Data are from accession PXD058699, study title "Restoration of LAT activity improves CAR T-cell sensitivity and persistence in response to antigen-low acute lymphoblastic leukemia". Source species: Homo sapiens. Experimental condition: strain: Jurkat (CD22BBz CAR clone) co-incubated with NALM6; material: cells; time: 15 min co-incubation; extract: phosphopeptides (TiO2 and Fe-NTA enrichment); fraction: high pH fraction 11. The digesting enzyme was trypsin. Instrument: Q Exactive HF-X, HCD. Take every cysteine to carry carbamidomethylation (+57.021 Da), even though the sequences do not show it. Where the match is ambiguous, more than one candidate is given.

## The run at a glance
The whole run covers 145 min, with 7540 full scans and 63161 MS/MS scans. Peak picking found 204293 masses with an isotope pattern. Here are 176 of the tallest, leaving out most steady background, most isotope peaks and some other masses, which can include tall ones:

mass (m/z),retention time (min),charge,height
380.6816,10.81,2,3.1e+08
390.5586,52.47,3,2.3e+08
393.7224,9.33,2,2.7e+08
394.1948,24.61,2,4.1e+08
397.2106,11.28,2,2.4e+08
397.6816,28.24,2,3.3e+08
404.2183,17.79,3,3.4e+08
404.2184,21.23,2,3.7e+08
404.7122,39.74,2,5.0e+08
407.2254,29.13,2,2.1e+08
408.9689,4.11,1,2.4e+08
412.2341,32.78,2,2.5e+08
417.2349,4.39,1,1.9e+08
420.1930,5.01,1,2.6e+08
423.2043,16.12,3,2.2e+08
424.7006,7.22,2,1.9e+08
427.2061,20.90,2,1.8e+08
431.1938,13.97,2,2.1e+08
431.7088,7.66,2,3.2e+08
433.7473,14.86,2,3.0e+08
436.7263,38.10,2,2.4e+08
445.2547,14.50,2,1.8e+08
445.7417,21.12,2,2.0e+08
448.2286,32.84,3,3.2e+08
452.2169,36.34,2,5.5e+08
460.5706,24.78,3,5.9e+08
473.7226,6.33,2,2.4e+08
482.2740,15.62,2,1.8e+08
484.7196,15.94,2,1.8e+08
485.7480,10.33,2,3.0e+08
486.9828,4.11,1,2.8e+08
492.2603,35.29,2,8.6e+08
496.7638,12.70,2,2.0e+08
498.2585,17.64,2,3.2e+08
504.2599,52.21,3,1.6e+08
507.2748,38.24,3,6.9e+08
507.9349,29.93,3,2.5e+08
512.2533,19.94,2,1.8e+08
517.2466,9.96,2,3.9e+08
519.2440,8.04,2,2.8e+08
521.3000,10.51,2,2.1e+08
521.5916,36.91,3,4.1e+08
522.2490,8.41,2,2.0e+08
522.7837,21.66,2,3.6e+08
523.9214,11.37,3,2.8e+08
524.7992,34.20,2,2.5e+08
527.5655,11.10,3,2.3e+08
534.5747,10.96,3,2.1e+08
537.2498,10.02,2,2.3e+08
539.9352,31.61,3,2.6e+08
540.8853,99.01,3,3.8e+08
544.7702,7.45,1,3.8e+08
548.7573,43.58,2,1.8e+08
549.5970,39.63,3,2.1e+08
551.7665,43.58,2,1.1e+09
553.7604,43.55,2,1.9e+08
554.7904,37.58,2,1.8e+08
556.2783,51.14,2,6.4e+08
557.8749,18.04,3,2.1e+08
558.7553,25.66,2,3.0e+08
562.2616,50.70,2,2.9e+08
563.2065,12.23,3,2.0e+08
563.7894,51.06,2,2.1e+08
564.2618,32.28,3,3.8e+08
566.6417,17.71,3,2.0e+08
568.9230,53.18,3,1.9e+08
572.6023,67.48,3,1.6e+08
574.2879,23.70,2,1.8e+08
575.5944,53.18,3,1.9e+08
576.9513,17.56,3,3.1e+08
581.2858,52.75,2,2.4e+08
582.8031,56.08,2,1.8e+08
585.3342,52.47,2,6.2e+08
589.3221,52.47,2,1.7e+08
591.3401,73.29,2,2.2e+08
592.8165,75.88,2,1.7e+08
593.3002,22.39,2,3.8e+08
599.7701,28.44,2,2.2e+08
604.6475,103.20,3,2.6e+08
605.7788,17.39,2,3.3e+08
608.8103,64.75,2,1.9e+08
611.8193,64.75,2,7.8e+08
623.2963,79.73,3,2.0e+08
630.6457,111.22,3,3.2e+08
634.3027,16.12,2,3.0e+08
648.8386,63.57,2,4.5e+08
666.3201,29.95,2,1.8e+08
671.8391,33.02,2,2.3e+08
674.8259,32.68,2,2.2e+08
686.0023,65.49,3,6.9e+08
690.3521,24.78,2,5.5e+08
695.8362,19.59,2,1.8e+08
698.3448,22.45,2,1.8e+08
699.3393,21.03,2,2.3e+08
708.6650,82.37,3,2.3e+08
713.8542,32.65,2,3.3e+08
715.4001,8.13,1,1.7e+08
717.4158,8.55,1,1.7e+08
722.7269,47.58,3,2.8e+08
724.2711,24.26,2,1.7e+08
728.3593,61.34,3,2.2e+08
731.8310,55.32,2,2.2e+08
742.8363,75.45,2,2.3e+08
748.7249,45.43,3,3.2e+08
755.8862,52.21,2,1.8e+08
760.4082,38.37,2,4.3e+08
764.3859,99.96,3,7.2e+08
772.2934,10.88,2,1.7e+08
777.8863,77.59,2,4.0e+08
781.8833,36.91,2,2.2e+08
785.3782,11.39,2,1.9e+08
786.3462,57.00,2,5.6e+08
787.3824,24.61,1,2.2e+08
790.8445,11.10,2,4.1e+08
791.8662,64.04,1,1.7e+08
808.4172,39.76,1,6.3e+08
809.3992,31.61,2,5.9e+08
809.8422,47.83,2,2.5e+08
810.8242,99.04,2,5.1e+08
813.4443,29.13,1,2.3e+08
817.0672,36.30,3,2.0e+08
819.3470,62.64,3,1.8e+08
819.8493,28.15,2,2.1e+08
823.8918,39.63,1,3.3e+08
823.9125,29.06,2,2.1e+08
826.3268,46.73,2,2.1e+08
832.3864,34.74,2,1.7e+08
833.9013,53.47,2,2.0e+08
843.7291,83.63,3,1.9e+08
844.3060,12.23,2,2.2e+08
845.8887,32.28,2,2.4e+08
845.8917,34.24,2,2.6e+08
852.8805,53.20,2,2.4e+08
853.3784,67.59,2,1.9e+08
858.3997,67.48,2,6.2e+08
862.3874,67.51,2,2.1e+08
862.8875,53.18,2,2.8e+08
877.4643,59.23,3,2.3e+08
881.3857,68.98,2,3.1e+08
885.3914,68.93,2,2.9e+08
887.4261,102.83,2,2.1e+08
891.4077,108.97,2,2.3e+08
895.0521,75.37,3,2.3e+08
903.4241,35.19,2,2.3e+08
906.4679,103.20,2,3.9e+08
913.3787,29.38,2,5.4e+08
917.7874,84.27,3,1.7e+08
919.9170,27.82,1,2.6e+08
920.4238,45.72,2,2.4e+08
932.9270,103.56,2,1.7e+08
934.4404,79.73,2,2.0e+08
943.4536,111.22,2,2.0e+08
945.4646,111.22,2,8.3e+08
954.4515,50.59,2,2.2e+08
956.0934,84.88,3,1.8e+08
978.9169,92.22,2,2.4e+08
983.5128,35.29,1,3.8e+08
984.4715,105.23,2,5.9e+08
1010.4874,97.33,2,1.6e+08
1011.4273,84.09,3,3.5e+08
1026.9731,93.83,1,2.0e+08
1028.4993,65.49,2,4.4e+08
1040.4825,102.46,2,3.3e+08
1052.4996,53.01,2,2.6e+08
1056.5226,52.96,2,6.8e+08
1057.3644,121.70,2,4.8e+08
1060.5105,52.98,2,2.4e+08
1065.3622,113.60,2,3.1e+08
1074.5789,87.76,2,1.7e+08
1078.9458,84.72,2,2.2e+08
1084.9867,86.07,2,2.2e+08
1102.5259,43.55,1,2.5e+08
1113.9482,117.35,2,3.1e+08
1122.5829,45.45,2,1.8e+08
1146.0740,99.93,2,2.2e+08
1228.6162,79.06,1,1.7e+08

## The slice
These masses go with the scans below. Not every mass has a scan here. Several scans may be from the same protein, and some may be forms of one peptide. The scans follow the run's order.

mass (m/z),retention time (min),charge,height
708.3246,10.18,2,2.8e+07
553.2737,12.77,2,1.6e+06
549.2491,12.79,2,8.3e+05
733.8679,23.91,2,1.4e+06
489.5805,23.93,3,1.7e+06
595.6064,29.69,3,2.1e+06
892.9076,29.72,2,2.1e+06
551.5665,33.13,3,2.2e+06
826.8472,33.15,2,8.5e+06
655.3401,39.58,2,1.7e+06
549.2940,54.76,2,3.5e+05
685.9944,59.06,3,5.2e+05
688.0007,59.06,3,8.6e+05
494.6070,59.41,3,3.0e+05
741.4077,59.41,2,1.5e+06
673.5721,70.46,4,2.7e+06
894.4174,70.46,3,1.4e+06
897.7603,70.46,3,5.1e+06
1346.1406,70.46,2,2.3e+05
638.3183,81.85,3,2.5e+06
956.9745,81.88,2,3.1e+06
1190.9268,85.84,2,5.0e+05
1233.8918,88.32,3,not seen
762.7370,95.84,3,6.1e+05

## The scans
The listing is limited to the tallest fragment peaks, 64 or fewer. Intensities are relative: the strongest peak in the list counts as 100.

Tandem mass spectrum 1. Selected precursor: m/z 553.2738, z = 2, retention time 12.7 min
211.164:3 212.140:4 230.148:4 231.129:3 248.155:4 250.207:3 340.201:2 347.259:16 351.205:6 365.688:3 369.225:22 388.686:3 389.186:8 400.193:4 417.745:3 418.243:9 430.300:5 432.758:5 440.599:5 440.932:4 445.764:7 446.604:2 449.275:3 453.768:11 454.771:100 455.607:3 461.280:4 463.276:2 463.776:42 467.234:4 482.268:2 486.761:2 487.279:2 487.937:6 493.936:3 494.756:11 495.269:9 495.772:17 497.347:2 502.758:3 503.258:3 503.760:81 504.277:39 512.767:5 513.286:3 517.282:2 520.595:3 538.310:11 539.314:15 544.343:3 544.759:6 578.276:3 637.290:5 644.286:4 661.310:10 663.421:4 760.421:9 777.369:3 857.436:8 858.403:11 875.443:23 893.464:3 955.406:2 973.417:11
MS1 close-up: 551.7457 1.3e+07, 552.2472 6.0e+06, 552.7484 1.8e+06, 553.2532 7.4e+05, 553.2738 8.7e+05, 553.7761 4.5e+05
Peak labels: b2-H2O+ = 230.148; b2-NH3+ = 231.129; b2+ = 248.155; y2+ = 250.207; y3+ = 347.259; y4-H3PO4+ = 430.300; parent-H3PO4++ = 504.277; y5-H3PO4+ = 544.343; parent-NH3++ = 544.759; b5+ = 578.276; b6-H3PO4+ = 661.310; y7-H3PO4+ = 760.421; b8-H3PO4+ = 857.436; y7+ = 858.403; y8-H3PO4+ = 875.443; b8+ = 955.406; y8+ = 973.417
Candidate: K(+4.03)DSENT(+79.97)PVK(+4.03) - high

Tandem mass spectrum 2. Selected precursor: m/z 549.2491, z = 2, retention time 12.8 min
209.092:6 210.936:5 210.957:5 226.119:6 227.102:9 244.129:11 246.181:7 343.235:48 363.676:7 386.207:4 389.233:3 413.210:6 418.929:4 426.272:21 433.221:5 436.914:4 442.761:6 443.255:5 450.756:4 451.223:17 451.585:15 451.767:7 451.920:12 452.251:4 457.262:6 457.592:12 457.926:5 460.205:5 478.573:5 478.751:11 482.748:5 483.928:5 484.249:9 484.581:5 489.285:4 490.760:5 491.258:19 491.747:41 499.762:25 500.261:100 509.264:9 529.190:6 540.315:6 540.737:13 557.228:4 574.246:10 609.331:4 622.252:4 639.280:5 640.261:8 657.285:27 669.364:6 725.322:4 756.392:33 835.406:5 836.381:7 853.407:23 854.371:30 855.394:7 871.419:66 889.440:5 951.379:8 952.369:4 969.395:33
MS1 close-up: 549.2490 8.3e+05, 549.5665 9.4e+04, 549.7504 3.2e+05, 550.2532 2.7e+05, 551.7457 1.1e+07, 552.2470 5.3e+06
Peak labels: b2-H2O+ = 226.119; b2-NH3+ = 227.102; b2+ = 244.129; y2+ = 246.181; y3+ = 343.235; y4-H3PO4+ = 426.272; b4+ = 460.205; parent-H3PO4++ = 500.261; y5-H3PO4+ = 540.315; parent-NH3++ = 540.737; b5+ = 574.246; b6-H3PO4+ = 657.285; y6-H3PO4+ = 669.364; y7-H3PO4+ = 756.392; b8-H3PO4+ = 853.407; y7+ = 854.371; y8-H3PO4+ = 871.419; b8+ = 951.379; y8-NH3+ = 952.369; y8+ = 969.395
Candidate: KDSENT(+79.97)PVK - high

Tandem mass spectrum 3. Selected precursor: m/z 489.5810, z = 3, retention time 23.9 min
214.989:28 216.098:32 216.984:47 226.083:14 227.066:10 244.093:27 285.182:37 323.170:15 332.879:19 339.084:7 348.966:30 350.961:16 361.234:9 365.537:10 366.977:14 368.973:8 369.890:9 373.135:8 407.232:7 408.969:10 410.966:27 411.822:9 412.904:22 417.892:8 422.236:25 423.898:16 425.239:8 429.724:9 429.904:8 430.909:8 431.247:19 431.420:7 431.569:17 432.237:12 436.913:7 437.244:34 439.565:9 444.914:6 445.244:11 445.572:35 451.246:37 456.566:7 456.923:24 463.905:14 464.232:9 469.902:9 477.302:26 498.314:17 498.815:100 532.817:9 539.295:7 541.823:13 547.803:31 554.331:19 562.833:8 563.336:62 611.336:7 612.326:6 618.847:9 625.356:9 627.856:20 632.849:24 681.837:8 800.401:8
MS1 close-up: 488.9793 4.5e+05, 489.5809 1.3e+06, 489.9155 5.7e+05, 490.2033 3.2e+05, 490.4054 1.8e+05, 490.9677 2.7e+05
Peak labels: a2+ = 216.098; b2-H2O+ = 226.083; b2-NH3+ = 227.066; b2+ = 244.093; y4++ = 285.182; y8+++ = 365.537; b3+ = 373.135; parent-H3PO4+++ = 456.923; y8-H3PO4++ = 498.815; y8-NH3++ = 539.295; y8++ = 547.803; y9-H3PO4++ = 563.336; y9++ = 612.326; y10-H3PO4++ = 627.856; b7-H3PO4+ = 800.401
Candidate: NEEPVR(+6.02)S(+79.97)PER(+6.02)R(+6.02) - medium

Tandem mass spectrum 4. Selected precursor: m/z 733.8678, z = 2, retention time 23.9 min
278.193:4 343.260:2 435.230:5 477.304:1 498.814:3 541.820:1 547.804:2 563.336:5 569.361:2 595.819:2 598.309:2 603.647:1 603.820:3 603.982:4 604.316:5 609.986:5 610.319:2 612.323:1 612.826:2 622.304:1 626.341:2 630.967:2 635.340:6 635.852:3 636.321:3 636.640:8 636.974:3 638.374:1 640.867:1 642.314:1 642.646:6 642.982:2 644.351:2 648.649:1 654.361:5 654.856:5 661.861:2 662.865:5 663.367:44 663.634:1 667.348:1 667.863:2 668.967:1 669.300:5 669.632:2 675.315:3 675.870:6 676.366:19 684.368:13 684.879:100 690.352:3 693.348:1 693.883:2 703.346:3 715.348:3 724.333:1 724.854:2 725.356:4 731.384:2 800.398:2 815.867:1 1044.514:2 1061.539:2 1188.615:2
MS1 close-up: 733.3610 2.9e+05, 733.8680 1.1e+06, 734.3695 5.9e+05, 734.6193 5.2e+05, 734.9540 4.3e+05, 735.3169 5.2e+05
Peak labels: y2+ = 343.260; y8-H3PO4++ = 498.814; y8++ = 547.804; y9-H3PO4++ = 563.336; y4+ = 569.361; y9-NH3++ = 603.820; y9-NH3++ 13C = 604.316; y9++ = 612.323; y5-H3PO4+ = 638.374; parent-H3PO4++ = 684.879; parent-H2O++ = 724.854; parent-NH3++ = 725.356; b6+ = 731.384; b7-H3PO4+ = 800.398; b10-H3PO4+ = 1188.615
Candidate: NEEPVR(+6.02)S(+79.97)PER(+6.02)R(+6.02) - fairly high

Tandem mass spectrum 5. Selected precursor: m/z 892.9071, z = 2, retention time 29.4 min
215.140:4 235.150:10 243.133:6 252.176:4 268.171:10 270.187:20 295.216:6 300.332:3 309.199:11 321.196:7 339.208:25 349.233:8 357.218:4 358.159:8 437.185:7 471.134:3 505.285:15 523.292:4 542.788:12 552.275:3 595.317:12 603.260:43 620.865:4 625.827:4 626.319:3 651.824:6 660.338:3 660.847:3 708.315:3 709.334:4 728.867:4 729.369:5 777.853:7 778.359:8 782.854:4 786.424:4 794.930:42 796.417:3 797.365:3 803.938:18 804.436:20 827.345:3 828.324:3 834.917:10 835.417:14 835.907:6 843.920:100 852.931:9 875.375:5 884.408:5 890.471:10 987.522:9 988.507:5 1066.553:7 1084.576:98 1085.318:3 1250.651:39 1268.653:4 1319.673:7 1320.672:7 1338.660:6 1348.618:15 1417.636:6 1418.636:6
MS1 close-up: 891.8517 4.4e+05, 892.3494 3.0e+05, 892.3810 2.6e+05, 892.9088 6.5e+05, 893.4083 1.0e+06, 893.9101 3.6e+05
Peak labels: b2-H2O+ = 252.176; y2+ = 268.171; b2+ = 270.187; b3-H3PO4+ = 339.208; b3+ = 437.185; y10++ = 542.788; y5+ = 595.317; b5-H3PO4+ = 603.260; y12-H3PO4++ = 625.827; y13-H3PO4++ = 709.334; y14-H3PO4++ = 777.853; y14-H3PO4++ 13C = 778.359; b7-H3PO4+ = 797.365; parent-H3PO4++ = 843.920; y8+ = 890.471; y9+ = 987.522; y10+ = 1084.576; y12-H3PO4+ = 1250.651; y12+ = 1348.618; y13-H3PO4+ = 1417.636; y13-H3PO4+ 13C = 1418.636
Candidate: K(+4.03)HS(+79.97)PS(+79.97)PPPPTPTESR(+6.02) - high

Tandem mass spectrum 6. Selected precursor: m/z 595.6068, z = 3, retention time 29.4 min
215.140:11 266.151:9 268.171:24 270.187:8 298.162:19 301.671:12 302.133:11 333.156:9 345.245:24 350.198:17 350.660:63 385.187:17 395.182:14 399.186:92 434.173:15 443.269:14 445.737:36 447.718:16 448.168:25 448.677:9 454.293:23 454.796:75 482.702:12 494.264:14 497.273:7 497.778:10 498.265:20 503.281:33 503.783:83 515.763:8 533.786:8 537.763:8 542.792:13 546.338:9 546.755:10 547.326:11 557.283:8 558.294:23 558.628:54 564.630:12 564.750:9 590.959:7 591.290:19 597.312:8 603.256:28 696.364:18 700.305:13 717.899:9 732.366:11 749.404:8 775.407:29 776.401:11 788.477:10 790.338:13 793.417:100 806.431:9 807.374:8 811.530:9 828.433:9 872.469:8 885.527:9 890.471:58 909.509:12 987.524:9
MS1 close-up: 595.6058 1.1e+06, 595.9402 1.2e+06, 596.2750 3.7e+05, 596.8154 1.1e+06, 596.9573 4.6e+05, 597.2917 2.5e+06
The same neutral mass as scan 5, in a different charge state and at about the same time. Shared peaks include scan 5's b2+, y2+, y8+, y9+ and y10++.
Peak labels: y2+ = 268.171; b2+ = 270.187; y5++ = 298.162; b5-H3PO4++ = 302.133; b6-H3PO4++ = 350.660; b7-H3PO4++ = 399.186; y8++ = 445.737; b8-H3PO4++ = 447.718; y9++ = 494.264; y4+ = 498.265; y10-H2O++ = 533.786; y10++ = 542.792; b5-H3PO4+ = 603.256; y6+ = 696.364; y7-H2O+ = 775.407; y7+ = 793.417; y8+ = 890.471; y9+ = 987.524
Candidate: K(+4.03)HS(+79.97)PS(+79.97)PPPPTPTESR(+6.02) - high

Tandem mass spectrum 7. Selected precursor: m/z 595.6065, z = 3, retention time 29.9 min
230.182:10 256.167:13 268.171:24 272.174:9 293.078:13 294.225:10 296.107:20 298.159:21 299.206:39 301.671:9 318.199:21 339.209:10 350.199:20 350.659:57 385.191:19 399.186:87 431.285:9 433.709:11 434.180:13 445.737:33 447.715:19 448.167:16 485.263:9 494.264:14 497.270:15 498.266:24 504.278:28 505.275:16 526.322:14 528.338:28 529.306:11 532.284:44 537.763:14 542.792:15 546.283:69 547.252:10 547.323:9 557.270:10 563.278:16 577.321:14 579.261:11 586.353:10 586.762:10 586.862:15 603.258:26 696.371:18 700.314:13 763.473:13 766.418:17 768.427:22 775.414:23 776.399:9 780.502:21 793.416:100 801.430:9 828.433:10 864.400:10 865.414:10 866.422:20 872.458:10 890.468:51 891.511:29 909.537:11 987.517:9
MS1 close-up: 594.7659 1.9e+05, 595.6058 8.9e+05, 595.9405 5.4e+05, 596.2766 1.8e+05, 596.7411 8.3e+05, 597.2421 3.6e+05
Same precursor as scan 6 and at about the same time. Shared peaks include that scan's y5++, y6+, y7+, y8+, y8++, y9+, y9++ and y10++.
Peak labels: y2+ = 268.171; y5++ = 298.159; b3-H3PO4+ = 339.209; b6-H3PO4++ = 350.659; b7-H3PO4++ = 399.186; y8++ = 445.737; b8-H3PO4++ = 447.715; y9-H2O++ = 485.263; y9++ = 494.264; y4+ = 498.266; y10++ = 542.792; b5-H3PO4+ = 603.258; y6+ = 696.371; b6-H3PO4+ = 700.314; y7-H2O+ = 775.414; y7+ = 793.416; y8-H2O+ = 872.458; y8+ = 890.468; y9+ = 987.517
Candidate: K(+4.03)HS(+79.97)PS(+79.97)PPPPTPTESR(+6.02) - high

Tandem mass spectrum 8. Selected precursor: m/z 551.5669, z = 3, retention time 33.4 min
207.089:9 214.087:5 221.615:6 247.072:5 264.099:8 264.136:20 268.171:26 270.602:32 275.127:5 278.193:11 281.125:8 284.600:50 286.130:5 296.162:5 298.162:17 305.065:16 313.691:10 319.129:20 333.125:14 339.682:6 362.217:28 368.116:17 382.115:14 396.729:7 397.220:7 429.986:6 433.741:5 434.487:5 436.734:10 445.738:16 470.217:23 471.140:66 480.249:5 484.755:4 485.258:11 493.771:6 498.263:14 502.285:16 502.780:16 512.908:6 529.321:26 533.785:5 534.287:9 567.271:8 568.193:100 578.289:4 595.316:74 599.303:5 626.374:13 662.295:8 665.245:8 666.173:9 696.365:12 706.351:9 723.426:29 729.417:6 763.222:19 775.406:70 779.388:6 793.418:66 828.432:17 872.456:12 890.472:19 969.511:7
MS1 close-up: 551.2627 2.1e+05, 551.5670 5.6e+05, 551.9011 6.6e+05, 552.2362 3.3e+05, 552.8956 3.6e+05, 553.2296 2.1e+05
Against scan 7, this peptide measures about 132.12 Da lighter. The peaks in common include scan 7's y2+, y4+, y5++, y6+, y7+, y8+ and y8++.
Peak labels: b2-H3PO4+ = 207.089; y2+ = 268.171; b5-H3PO4++ = 284.600; PPT internal = 296.162; y5++ = 298.162; b2+ = 305.065; b6-H3PO4++ = 333.125; y6-H2O++ = 339.682; b6++ = 382.115; y8-H2O++ = 436.734; y8++ = 445.738; b4-H3PO4+ = 471.140; y4-H2O+ = 480.249; y9-H2O++ = 485.258; y4+ = 498.263; y10-H2O++ = 533.785; b5-H3PO4+ = 568.193; y5-NH3+ = 578.289; y5+ = 595.316; b6-H3PO4+ = 665.245; b5+ = 666.173; y6+ = 696.365; b6+ = 763.222; y7-H2O+ = 775.406; y7+ = 793.418; y8-H2O+ = 872.456; y8+ = 890.472; y9-H2O+ = 969.511
Candidate: HS(+79.97)PS(+79.97)PPPPTPTESR(+6.02) - high

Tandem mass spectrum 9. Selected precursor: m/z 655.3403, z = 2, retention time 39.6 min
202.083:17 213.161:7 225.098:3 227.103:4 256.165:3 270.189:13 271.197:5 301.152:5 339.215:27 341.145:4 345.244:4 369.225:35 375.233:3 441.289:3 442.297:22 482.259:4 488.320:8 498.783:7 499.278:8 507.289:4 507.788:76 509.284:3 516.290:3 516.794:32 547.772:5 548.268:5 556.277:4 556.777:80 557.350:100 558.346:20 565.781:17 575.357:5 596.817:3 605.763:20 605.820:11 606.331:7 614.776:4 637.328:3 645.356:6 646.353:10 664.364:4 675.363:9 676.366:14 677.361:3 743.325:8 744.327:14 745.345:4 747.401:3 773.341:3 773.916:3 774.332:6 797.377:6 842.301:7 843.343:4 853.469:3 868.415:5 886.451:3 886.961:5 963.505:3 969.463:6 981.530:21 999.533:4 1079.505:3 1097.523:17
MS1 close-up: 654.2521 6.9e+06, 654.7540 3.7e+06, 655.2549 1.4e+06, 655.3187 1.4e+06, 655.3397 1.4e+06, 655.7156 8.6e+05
Peak labels: b2+ = 213.161; y3+ = 345.244; y4+ = 442.297; y7+ = 797.377; y8+ = 868.415; y9+ = 969.463; y11-H2O+ = 1079.505; y11+ = 1097.523
Candidate: LVGATATSS(+79.97)PPPK(+4.03) - low or LVGATATS(+79.97)SPPPK(+4.03) - very low or LVGATAT(+79.97)SSPPPK(+4.03) - very low

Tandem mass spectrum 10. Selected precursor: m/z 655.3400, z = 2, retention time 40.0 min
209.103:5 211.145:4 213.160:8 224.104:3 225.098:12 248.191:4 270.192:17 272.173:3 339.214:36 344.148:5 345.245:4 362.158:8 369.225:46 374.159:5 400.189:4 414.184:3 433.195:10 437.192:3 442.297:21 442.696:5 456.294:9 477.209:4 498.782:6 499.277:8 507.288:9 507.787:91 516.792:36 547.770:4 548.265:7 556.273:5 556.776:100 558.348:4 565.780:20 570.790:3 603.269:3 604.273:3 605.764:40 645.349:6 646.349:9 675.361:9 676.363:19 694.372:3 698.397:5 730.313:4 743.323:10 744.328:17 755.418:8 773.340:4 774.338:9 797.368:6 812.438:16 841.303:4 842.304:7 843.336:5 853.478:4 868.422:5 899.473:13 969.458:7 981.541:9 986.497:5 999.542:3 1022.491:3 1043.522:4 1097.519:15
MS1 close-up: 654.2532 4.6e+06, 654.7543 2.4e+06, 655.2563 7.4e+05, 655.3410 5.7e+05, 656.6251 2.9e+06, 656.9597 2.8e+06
Peak labels: b2+ = 213.160; y2+ = 248.191; y3+ = 345.245; y4+ = 442.297; y7+ = 797.368; y8+ = 868.422; y9+ = 969.458; y11-H3PO4+ = 999.542; y10-H2O+ = 1022.491; y11+ = 1097.519
Candidate: LVGATATSS(+79.97)PPPK(+4.03) - very low or LVGATATS(+79.97)SPPPK(+4.03) - very low or LVGATAT(+79.97)SSPPPK(+4.03) - very low

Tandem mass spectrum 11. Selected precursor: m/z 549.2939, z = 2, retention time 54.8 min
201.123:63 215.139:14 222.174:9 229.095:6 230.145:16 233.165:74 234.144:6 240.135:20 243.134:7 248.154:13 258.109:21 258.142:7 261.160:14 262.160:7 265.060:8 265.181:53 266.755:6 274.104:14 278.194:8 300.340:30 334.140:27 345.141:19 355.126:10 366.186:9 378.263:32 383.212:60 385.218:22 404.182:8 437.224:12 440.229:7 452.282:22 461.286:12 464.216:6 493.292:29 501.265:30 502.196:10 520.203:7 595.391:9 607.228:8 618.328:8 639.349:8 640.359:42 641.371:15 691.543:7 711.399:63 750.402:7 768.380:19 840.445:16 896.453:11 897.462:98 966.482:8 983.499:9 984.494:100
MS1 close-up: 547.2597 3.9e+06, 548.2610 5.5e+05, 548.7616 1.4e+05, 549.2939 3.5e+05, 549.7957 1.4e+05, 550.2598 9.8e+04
Peak labels: b2+ = 201.123; b3-H2O+ = 240.135; y2-NH3+ = 248.154; GEA internal = 258.109; b3+ = 258.142; y2+ = 265.181; SGE internal = 274.104; AFD internal = 334.140; SGEA internal = 345.141; y3+ = 378.263; y8-H2O++ = 440.229; y4+ = 493.292; y5+ = 640.359; y6+ = 711.399; y7+ = 840.445; y8+ = 897.462; y9-H2O+ = 966.482; y9+ = 984.494
Candidate: LSGEAFDINK(+4.03) - high

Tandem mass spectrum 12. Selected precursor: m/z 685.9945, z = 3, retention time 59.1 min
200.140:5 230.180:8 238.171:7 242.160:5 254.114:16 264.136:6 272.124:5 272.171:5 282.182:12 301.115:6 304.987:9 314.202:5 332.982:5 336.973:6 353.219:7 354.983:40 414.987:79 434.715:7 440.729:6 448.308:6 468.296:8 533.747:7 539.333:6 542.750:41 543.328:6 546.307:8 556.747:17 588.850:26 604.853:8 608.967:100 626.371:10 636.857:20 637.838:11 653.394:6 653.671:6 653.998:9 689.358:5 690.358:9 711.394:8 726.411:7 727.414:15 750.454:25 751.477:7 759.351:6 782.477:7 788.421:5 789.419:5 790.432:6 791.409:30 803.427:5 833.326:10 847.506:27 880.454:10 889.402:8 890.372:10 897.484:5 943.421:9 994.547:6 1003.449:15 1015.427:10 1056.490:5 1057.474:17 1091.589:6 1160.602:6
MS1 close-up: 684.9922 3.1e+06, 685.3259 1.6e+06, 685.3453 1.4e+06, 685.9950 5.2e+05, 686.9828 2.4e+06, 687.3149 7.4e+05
Peak labels: y2+ = 272.171; b3+ = 301.115; y4+ = 468.296; y5+ = 539.333; y6+ = 626.371
Candidate: DGQAQTLQNHS(+79.97)GLSAPVPR - low or DGQAQTLQNHSGLS(+79.97)APVPR - very low or DGQAQT(+79.97)LQNHSGLSAPVPR - very low

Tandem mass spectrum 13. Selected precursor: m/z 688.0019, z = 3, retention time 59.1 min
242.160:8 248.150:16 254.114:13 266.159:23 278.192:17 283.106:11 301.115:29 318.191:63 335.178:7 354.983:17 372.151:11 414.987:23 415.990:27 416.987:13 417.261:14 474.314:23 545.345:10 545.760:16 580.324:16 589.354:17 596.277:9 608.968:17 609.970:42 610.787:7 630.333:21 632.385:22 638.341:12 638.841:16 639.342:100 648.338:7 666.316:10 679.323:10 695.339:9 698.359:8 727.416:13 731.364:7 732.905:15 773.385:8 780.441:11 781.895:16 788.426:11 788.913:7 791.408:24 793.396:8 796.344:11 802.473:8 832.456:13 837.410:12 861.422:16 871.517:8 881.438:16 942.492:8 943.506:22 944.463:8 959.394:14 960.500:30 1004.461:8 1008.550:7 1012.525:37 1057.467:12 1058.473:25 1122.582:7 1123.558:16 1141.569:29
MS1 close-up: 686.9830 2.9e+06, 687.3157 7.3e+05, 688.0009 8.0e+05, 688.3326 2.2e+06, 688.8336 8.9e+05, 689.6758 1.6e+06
Peak labels: y2+ = 278.192; b3-H2O+ = 283.106; b3+ = 301.115; b4+ = 372.151; y4+ = 474.314; y5+ = 545.345; y11++ = 610.787; y6+ = 632.385; y12-NH3++ = 666.316; y13++ = 731.364; y14-H3PO4++ = 732.905; y14-NH3++ = 773.385; y14++ = 781.895; y8+ = 802.473; y16-H3PO4++ = 832.456; y15-NH3++ = 837.410; y9-H3PO4+ = 871.517; y16++ = 881.438; y10-H3PO4+ = 1008.550
Candidate: DGQAQTLQNHS(+79.97)GLSAPVPR(+6.02) - fairly high

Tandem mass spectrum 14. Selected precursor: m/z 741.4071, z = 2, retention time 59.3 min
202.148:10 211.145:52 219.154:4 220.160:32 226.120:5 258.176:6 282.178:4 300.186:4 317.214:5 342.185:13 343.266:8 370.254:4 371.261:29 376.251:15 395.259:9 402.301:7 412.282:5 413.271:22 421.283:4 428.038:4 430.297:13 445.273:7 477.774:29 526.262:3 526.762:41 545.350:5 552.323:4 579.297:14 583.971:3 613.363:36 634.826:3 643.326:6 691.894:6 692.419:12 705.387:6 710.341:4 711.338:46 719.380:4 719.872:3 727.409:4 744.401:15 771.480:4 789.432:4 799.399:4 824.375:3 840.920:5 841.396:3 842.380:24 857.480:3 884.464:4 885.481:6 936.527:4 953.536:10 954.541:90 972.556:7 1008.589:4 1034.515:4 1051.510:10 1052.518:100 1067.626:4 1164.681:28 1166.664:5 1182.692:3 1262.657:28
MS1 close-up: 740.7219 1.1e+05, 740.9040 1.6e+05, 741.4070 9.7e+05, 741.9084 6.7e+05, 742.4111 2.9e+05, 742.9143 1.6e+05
Peak labels: b2-H2O+ = 202.148; PI internal = 211.145; b2+ = 220.160; PQ internal = 226.120; b3-NH3+ = 300.186; b3+ = 317.214; PIM internal = 342.185; K(+4.03)PI internal = 343.266; y3+ = 376.251; a4+ = 402.301; b4-NH3+ = 413.271; PIPI internal = 421.283; b4+ = 430.297; y4-H3PO4+ = 445.273; y9-H3PO4++ = 477.774; y9++ = 526.762; PIPIM internal = 552.323; y6-H3PO4+ = 613.363; parent-H3PO4++ = 692.419; y6+ = 711.338; y7-H3PO4+ = 744.401; b7+ = 771.480; y7-H2O+ = 824.375; y7+ = 842.380; y8-H3PO4+ = 857.480; y9-H3PO4+ = 954.541; b10-H3PO4+ = 1008.589; y9-H2O+ = 1034.515; y9+ = 1052.518; y10-H3PO4+ = 1067.626; y11-H3PO4+ = 1164.681; y11+ = 1262.657
Candidate: SK(+4.03)PIPIMPAS(+79.97)PQK(+4.03) - high

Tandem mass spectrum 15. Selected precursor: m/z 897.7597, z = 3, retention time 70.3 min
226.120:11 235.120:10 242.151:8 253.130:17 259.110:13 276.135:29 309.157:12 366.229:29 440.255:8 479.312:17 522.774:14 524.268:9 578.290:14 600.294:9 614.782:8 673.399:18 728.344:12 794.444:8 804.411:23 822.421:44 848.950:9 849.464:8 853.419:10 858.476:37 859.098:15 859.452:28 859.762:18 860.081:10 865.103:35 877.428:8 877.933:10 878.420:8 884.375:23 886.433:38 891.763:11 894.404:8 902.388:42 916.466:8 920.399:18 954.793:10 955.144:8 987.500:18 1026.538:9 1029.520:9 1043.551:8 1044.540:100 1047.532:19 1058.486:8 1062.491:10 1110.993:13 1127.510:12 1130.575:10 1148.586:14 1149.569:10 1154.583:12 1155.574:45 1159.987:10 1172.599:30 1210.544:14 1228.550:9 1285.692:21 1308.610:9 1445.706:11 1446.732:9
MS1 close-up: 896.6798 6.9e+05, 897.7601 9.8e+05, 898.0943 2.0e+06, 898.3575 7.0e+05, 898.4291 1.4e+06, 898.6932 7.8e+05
Peak labels: PGA internal = 226.120; LQ internal = 242.151; y3+ = 366.229; y4+ = 479.312; y10++ = 522.774; b11-H3PO4++ = 524.268; y11-NH3++ = 578.290; b12-H2O++ = 614.782; y6+ = 673.399; b8-H3PO4+ = 822.421; y8+ = 858.476; parent-H3PO4+++ = 865.103; y17-H2O++ = 877.428; y17-NH3++ = 877.933; y17++ = 886.433; parent-H2O+++ = 891.763; b8-H2O+ = 902.388; b8+ = 920.399; y10-H2O+ = 1026.538; y10+ = 1044.540; b11-H3PO4+ = 1047.532; b11-H2O+ = 1127.510; b12-H3PO4+ = 1148.586; y11-H2O+ = 1154.583; y11-NH3+ = 1155.574; y11+ = 1172.599; b12-H2O+ = 1228.550; y12+ = 1285.692; b13-H3PO4+ = 1308.610; y13+ = 1445.706
Candidate: EGS(+79.97)GR(+6.02)FSLPGATCLQGEGQGHLSQK(+4.03) - medium or EGSGR(+6.02)FS(+79.97)LPGATCLQGEGQGHLSQK(+4.03) - very low

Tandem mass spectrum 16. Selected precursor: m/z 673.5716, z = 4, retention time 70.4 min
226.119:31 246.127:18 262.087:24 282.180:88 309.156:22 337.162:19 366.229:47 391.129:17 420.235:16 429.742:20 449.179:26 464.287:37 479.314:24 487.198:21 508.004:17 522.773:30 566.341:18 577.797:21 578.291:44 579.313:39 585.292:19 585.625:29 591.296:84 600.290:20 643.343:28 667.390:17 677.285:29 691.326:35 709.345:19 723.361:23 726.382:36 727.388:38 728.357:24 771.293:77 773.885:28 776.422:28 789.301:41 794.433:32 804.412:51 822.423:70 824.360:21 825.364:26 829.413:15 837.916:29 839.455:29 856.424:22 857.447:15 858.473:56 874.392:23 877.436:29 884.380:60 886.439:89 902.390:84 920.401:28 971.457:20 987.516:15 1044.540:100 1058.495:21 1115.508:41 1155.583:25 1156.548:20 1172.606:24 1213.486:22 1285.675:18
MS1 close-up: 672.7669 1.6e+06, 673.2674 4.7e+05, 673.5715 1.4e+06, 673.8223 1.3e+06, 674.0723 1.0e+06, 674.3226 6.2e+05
Peak labels: PGA internal = 226.119; TC internal = 262.087; y3+ = 366.229; y8++ = 429.742; y4+ = 479.314; PGATC internal = 487.198; y10++ = 522.773; y11-H2O++ = 577.797; y11-NH3++ = 578.291; y17+++ = 591.296; y12++ = 643.343; b7-H3PO4+ = 709.345; y13++ = 723.361; y14++ = 773.885; b7-H2O+ = 789.301; b8-H3PO4+ = 822.423; y16++ = 837.916; y8+ = 858.473; y17-H2O++ = 877.436; y17++ = 886.439; b8-H2O+ = 902.390; b8+ = 920.401; y9+ = 987.516; y10+ = 1044.540; y11-NH3+ = 1155.583; y11+ = 1172.606; y12+ = 1285.675
Candidate: EGS(+79.97)GR(+6.02)FSLPGATCLQGEGQGHLSQK(+4.03) - fairly high or EGSGR(+6.02)FS(+79.97)LPGATCLQGEGQGHLSQK(+4.03) - very low

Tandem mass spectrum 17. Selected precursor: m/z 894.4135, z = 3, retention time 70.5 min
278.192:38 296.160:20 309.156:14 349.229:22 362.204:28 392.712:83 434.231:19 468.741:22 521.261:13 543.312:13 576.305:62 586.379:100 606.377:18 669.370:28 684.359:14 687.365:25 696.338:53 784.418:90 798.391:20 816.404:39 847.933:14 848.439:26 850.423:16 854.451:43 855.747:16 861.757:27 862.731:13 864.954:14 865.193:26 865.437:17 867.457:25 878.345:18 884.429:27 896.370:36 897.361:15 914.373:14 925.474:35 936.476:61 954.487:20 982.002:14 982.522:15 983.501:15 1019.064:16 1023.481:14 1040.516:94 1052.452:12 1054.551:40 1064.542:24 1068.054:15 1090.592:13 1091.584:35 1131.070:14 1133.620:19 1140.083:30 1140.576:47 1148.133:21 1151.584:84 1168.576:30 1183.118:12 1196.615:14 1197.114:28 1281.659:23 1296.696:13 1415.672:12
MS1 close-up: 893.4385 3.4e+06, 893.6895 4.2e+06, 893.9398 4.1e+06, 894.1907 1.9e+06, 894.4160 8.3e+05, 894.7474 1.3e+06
Peak labels: y3+ = 362.204; b11-H3PO4++ = 521.261; y6+ = 669.370; y15-H2O++ = 798.391; b8-H3PO4+ = 816.404; y8+ = 854.451; parent-H3PO4+++ = 861.757; y17++ = 884.429; b8-H2O+ = 896.370; b8-NH3+ = 897.361; b8+ = 914.373; y9+ = 983.501; y10-NH3+ = 1023.481; y10+ = 1040.516; y11+ = 1168.576; y12+ = 1281.659; b14-H3PO4+ = 1415.672
Candidate: EGS(+79.97)GRFSLPGATCLQGEGQGHLSQK - medium or EGSGRFS(+79.97)LPGATCLQGEGQGHLSQK - very low

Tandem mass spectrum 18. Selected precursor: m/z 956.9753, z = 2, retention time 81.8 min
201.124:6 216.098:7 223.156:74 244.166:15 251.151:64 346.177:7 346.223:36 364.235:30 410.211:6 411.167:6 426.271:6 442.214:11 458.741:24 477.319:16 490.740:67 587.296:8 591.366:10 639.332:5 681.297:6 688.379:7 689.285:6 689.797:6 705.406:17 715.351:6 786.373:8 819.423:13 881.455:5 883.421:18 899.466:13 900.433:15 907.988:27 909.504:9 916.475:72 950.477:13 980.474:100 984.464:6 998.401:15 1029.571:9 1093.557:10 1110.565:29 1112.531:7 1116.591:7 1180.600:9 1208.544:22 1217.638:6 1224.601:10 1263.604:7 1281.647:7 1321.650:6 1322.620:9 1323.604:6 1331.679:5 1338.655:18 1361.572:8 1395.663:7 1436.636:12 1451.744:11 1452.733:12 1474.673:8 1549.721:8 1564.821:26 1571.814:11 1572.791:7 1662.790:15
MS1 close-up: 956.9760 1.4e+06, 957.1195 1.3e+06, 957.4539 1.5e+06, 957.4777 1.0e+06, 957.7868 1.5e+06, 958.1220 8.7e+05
Peak labels: a2+ = 223.156; y2+ = 244.166; b2+ = 251.151; b3-H2O+ = 346.223; b3+ = 364.235; y3+ = 411.167; y4-H3PO4+ = 426.271; b4+ = 477.319; b5+ = 591.366; b6-NH3+ = 688.379; b6+ = 705.406; y6-H3PO4+ = 715.351; y7-H3PO4+ = 786.373; y8-H3PO4+ = 900.433; parent-H3PO4++ = 907.988; y8+ = 998.401; b9+ = 1029.571; y10-H3PO4+ = 1110.565; y10+ = 1208.544; y11-H3PO4+ = 1224.601; y12-H3PO4+ = 1338.655; y12+ = 1436.636; y13-H3PO4+ = 1451.744; y13+ = 1549.721; y14-H3PO4+ = 1564.821; b14-H3PO4+ = 1571.814; y14+ = 1662.790
Candidate: HILINNPINACELS(+79.97)PK - high

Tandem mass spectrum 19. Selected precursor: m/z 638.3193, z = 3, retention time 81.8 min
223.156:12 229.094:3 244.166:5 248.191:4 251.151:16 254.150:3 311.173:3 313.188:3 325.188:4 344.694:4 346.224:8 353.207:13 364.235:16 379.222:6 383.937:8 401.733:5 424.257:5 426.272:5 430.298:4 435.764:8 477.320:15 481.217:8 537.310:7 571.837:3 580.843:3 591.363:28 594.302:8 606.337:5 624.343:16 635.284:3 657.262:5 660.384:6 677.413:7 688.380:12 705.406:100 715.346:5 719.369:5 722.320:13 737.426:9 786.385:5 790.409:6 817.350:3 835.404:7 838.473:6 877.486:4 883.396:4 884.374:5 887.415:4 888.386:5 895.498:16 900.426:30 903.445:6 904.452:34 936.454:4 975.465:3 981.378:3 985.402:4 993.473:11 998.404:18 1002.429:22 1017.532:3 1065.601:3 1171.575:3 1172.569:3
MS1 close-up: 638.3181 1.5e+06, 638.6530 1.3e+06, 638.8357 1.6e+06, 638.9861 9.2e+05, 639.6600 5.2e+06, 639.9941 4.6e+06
The same neutral mass as scan 18, at another charge and at about the same time. Shared peaks include scan 18's b2+, b3+, b4+, b5+, b6+, y2+ and y8+.
Peak labels: a2+ = 223.156; NN internal = 229.094; y2+ = 244.166; b2+ = 251.151; y3-H3PO4+ = 313.188; NPI internal = 325.188; b6-NH3++ = 344.694; b3-H2O+ = 346.224; b6++ = 353.207; b3+ = 364.235; b7++ = 401.733; y4-H3PO4+ = 426.272; b4+ = 477.320; b5+ = 591.363; y5-H2O+ = 635.284; a6+ = 677.413; b6-NH3+ = 688.380; b6+ = 705.406; y6-H3PO4+ = 715.346; y7-H3PO4+ = 786.385; y8-H3PO4+ = 900.426; y8-NH3+ = 981.378; y8+ = 998.404
Candidate: HILINNPINACELS(+79.97)PK - high

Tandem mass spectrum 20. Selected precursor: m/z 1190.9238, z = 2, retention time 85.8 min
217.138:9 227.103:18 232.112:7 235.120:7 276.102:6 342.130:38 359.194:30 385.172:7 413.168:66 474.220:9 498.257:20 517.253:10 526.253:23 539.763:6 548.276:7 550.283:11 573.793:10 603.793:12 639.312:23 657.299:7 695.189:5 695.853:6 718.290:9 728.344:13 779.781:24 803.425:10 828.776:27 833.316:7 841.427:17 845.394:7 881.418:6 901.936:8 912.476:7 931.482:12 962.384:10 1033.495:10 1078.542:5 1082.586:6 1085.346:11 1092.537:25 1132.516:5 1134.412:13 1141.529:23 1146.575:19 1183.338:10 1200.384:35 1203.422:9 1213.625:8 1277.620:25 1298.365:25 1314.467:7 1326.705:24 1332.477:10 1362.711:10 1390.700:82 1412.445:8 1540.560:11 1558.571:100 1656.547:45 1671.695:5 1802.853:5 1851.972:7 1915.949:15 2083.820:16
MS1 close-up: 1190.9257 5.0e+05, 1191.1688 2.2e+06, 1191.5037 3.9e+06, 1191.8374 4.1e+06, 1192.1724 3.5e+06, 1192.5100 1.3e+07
Peak labels: no assignments
Candidate: no confident match

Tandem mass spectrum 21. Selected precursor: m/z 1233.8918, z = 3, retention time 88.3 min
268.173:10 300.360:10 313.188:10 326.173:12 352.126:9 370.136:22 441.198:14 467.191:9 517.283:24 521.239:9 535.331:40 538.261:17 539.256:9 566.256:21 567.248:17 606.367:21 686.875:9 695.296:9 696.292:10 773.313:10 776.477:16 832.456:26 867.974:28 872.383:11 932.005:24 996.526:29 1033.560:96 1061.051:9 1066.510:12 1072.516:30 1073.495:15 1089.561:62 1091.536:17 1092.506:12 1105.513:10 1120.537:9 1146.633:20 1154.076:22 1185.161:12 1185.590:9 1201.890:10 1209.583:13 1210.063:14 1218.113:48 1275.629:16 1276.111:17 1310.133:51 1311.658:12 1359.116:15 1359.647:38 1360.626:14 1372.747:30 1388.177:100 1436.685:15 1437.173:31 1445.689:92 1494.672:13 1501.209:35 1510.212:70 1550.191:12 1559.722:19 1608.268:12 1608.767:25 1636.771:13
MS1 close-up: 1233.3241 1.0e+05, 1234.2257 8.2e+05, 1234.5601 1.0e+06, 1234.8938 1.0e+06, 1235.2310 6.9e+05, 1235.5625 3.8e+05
Peak labels: y2+ = 268.173; PVE internal = 326.173; b4-H2O+ = 370.136; b5-H2O+ = 467.191; y10++ = 517.283; y5+ = 535.331; b6-H2O+ = 566.256; b6-NH3+ = 567.248; y6+ = 606.367; y13++ = 686.875; b7-H2O+ = 695.296; b7-NH3+ = 696.292; y8+ = 776.477; y15++ = 832.456; y16++ = 867.974; y17++ = 932.005; y18++ = 996.526; y10+ = 1033.560; y19++ = 1061.051; y20++ = 1089.561; y11+ = 1146.633; y21++ = 1154.076; y22-NH3++ = 1209.583; y22++ = 1218.113; y23++ = 1275.629; y24-H3PO4++ = 1310.133; y24++ = 1359.116; y13+ = 1372.747; y26-H3PO4++ = 1388.177; y26++ = 1437.173; y28-NH3++ = 1550.191
Candidate: ENSGPVENGVS(+79.97)DQEGEEQAR(+6.02)EPELPCGLAPAVSR(+6.02) - high

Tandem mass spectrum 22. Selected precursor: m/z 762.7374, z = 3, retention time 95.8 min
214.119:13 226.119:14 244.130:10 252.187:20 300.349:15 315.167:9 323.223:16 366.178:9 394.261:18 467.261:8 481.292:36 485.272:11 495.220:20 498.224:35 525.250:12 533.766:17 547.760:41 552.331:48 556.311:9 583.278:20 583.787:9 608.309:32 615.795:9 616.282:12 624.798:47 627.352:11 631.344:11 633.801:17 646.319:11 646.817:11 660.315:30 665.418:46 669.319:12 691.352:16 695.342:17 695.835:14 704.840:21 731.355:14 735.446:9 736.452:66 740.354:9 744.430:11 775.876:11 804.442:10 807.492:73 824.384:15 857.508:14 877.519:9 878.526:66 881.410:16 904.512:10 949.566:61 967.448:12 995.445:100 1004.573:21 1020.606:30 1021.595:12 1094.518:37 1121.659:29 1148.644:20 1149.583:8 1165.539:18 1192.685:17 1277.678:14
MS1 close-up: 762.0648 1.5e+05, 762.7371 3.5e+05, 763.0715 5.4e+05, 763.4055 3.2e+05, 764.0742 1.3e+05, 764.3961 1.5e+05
Peak labels: NV internal = 214.119; ATA-H2O internal = 226.119; ATA internal = 244.130; y2+ = 252.187; ATAA internal = 315.167; y3+ = 323.223; b3+ = 366.178; y4+ = 394.261; y5+ = 481.292; b4+ = 495.220; b9++ = 498.224; b10++ = 547.760; y6+ = 552.331; b11++ = 583.278; b5+ = 608.309; b12-H2O++ = 624.798; b12++ = 633.801; b13-H2O++ = 660.315; y7+ = 665.418; b13++ = 669.319; b6+ = 695.342; b14-H2O++ = 695.835; b14++ = 704.840; b15-H2O++ = 731.355; y8+ = 736.452; b15++ = 740.354; b16++ = 775.876; y9+ = 807.492; b7+ = 824.384; y10+ = 878.526; b8+ = 881.410; y11+ = 949.566; a9+ = 967.448; b9+ = 995.445; y12+ = 1020.606; b10+ = 1094.518; y13+ = 1121.659; b11+ = 1165.539; y14+ = 1192.685
Candidate: VEHEISEGNVATAAAAALASAATK(+4.03) - high

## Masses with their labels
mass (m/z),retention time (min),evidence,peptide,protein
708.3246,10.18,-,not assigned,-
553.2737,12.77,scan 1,K(+4.03)DSENT(+79.97)PVK(+4.03),SMARCC1
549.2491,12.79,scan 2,KDSENT(+79.97)PVK,SMARCC1
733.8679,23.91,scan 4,NEEPVR(+6.02)S(+79.97)PER(+6.02)R(+6.02),SMARCC1
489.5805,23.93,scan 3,NEEPVR(+6.02)S(+79.97)PER(+6.02)R(+6.02) (uncertain),"SMARCC1, if the peptide is right"
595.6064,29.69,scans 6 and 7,K(+4.03)HS(+79.97)PS(+79.97)PPPPTPTESR(+6.02),SMARCC1
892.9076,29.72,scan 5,K(+4.03)HS(+79.97)PS(+79.97)PPPPTPTESR(+6.02),SMARCC1
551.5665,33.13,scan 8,HS(+79.97)PS(+79.97)PPPPTPTESR(+6.02),SMARCC1
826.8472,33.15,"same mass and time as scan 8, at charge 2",HS(+79.97)PS(+79.97)PPPPTPTESR(+6.02),SMARCC1
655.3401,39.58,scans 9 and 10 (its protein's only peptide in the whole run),LVGATATSS(+79.97)PPPK(+4.03) (uncertain),"FYTTD1, if the peptide is right (rests on one peptide)"
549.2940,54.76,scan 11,LSGEAFDINK(+4.03),GEMIN5
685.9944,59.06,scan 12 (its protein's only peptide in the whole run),DGQAQTLQNHS(+79.97)GLSAPVPR (only a guess),"CHD6, if the peptide is right (rests on one peptide)"
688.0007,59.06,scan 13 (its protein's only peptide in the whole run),DGQAQTLQNHS(+79.97)GLSAPVPR(+6.02),CHD6 (rests on one peptide)
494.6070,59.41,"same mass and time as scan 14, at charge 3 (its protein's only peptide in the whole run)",SK(+4.03)PIPIMPAS(+79.97)PQK(+4.03),DNM1L (rests on one peptide)
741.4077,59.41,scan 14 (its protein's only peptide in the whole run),SK(+4.03)PIPIMPAS(+79.97)PQK(+4.03),DNM1L (rests on one peptide)
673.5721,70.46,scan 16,EGS(+79.97)GR(+6.02)FSLPGATCLQGEGQGHLSQK(+4.03) (site uncertain),GSDMD
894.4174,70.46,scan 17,EGS(+79.97)GRFSLPGATCLQGEGQGHLSQK (site uncertain),GSDMD
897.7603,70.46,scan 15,EGS(+79.97)GR(+6.02)FSLPGATCLQGEGQGHLSQK(+4.03) (site uncertain),GSDMD
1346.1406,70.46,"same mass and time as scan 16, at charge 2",EGS(+79.97)GR(+6.02)FSLPGATCLQGEGQGHLSQK(+4.03) (site uncertain),GSDMD
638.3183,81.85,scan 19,HILINNPINACELS(+79.97)PK,CCP110
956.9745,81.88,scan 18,HILINNPINACELS(+79.97)PK,CCP110
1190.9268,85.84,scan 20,not assigned,-
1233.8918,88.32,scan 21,ENSGPVENGVS(+79.97)DQEGEEQAR(+6.02)EPELPCGLAPAVSR(+6.02),GEMIN5
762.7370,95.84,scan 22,VEHEISEGNVATAAAAALASAATK(+4.03),SMARCC1

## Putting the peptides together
- Scans 1, 2, 4, 5, 6, 7, 8 and 22: 5 peptides of SWI/SNF complex subunit SMARCC1 (SMARCC1, Q92922). These scans cover residues 304-314, 326-340, 393-401 and 857-880 of its 1105 residues. Scan 3 may belong here too.
- Scans 11 and 21: 2 peptides of Gem-associated protein 5 (GEMIN5, Q8TEQ6). These scans cover residues 515-524 and 768-801 of its 1508 residues.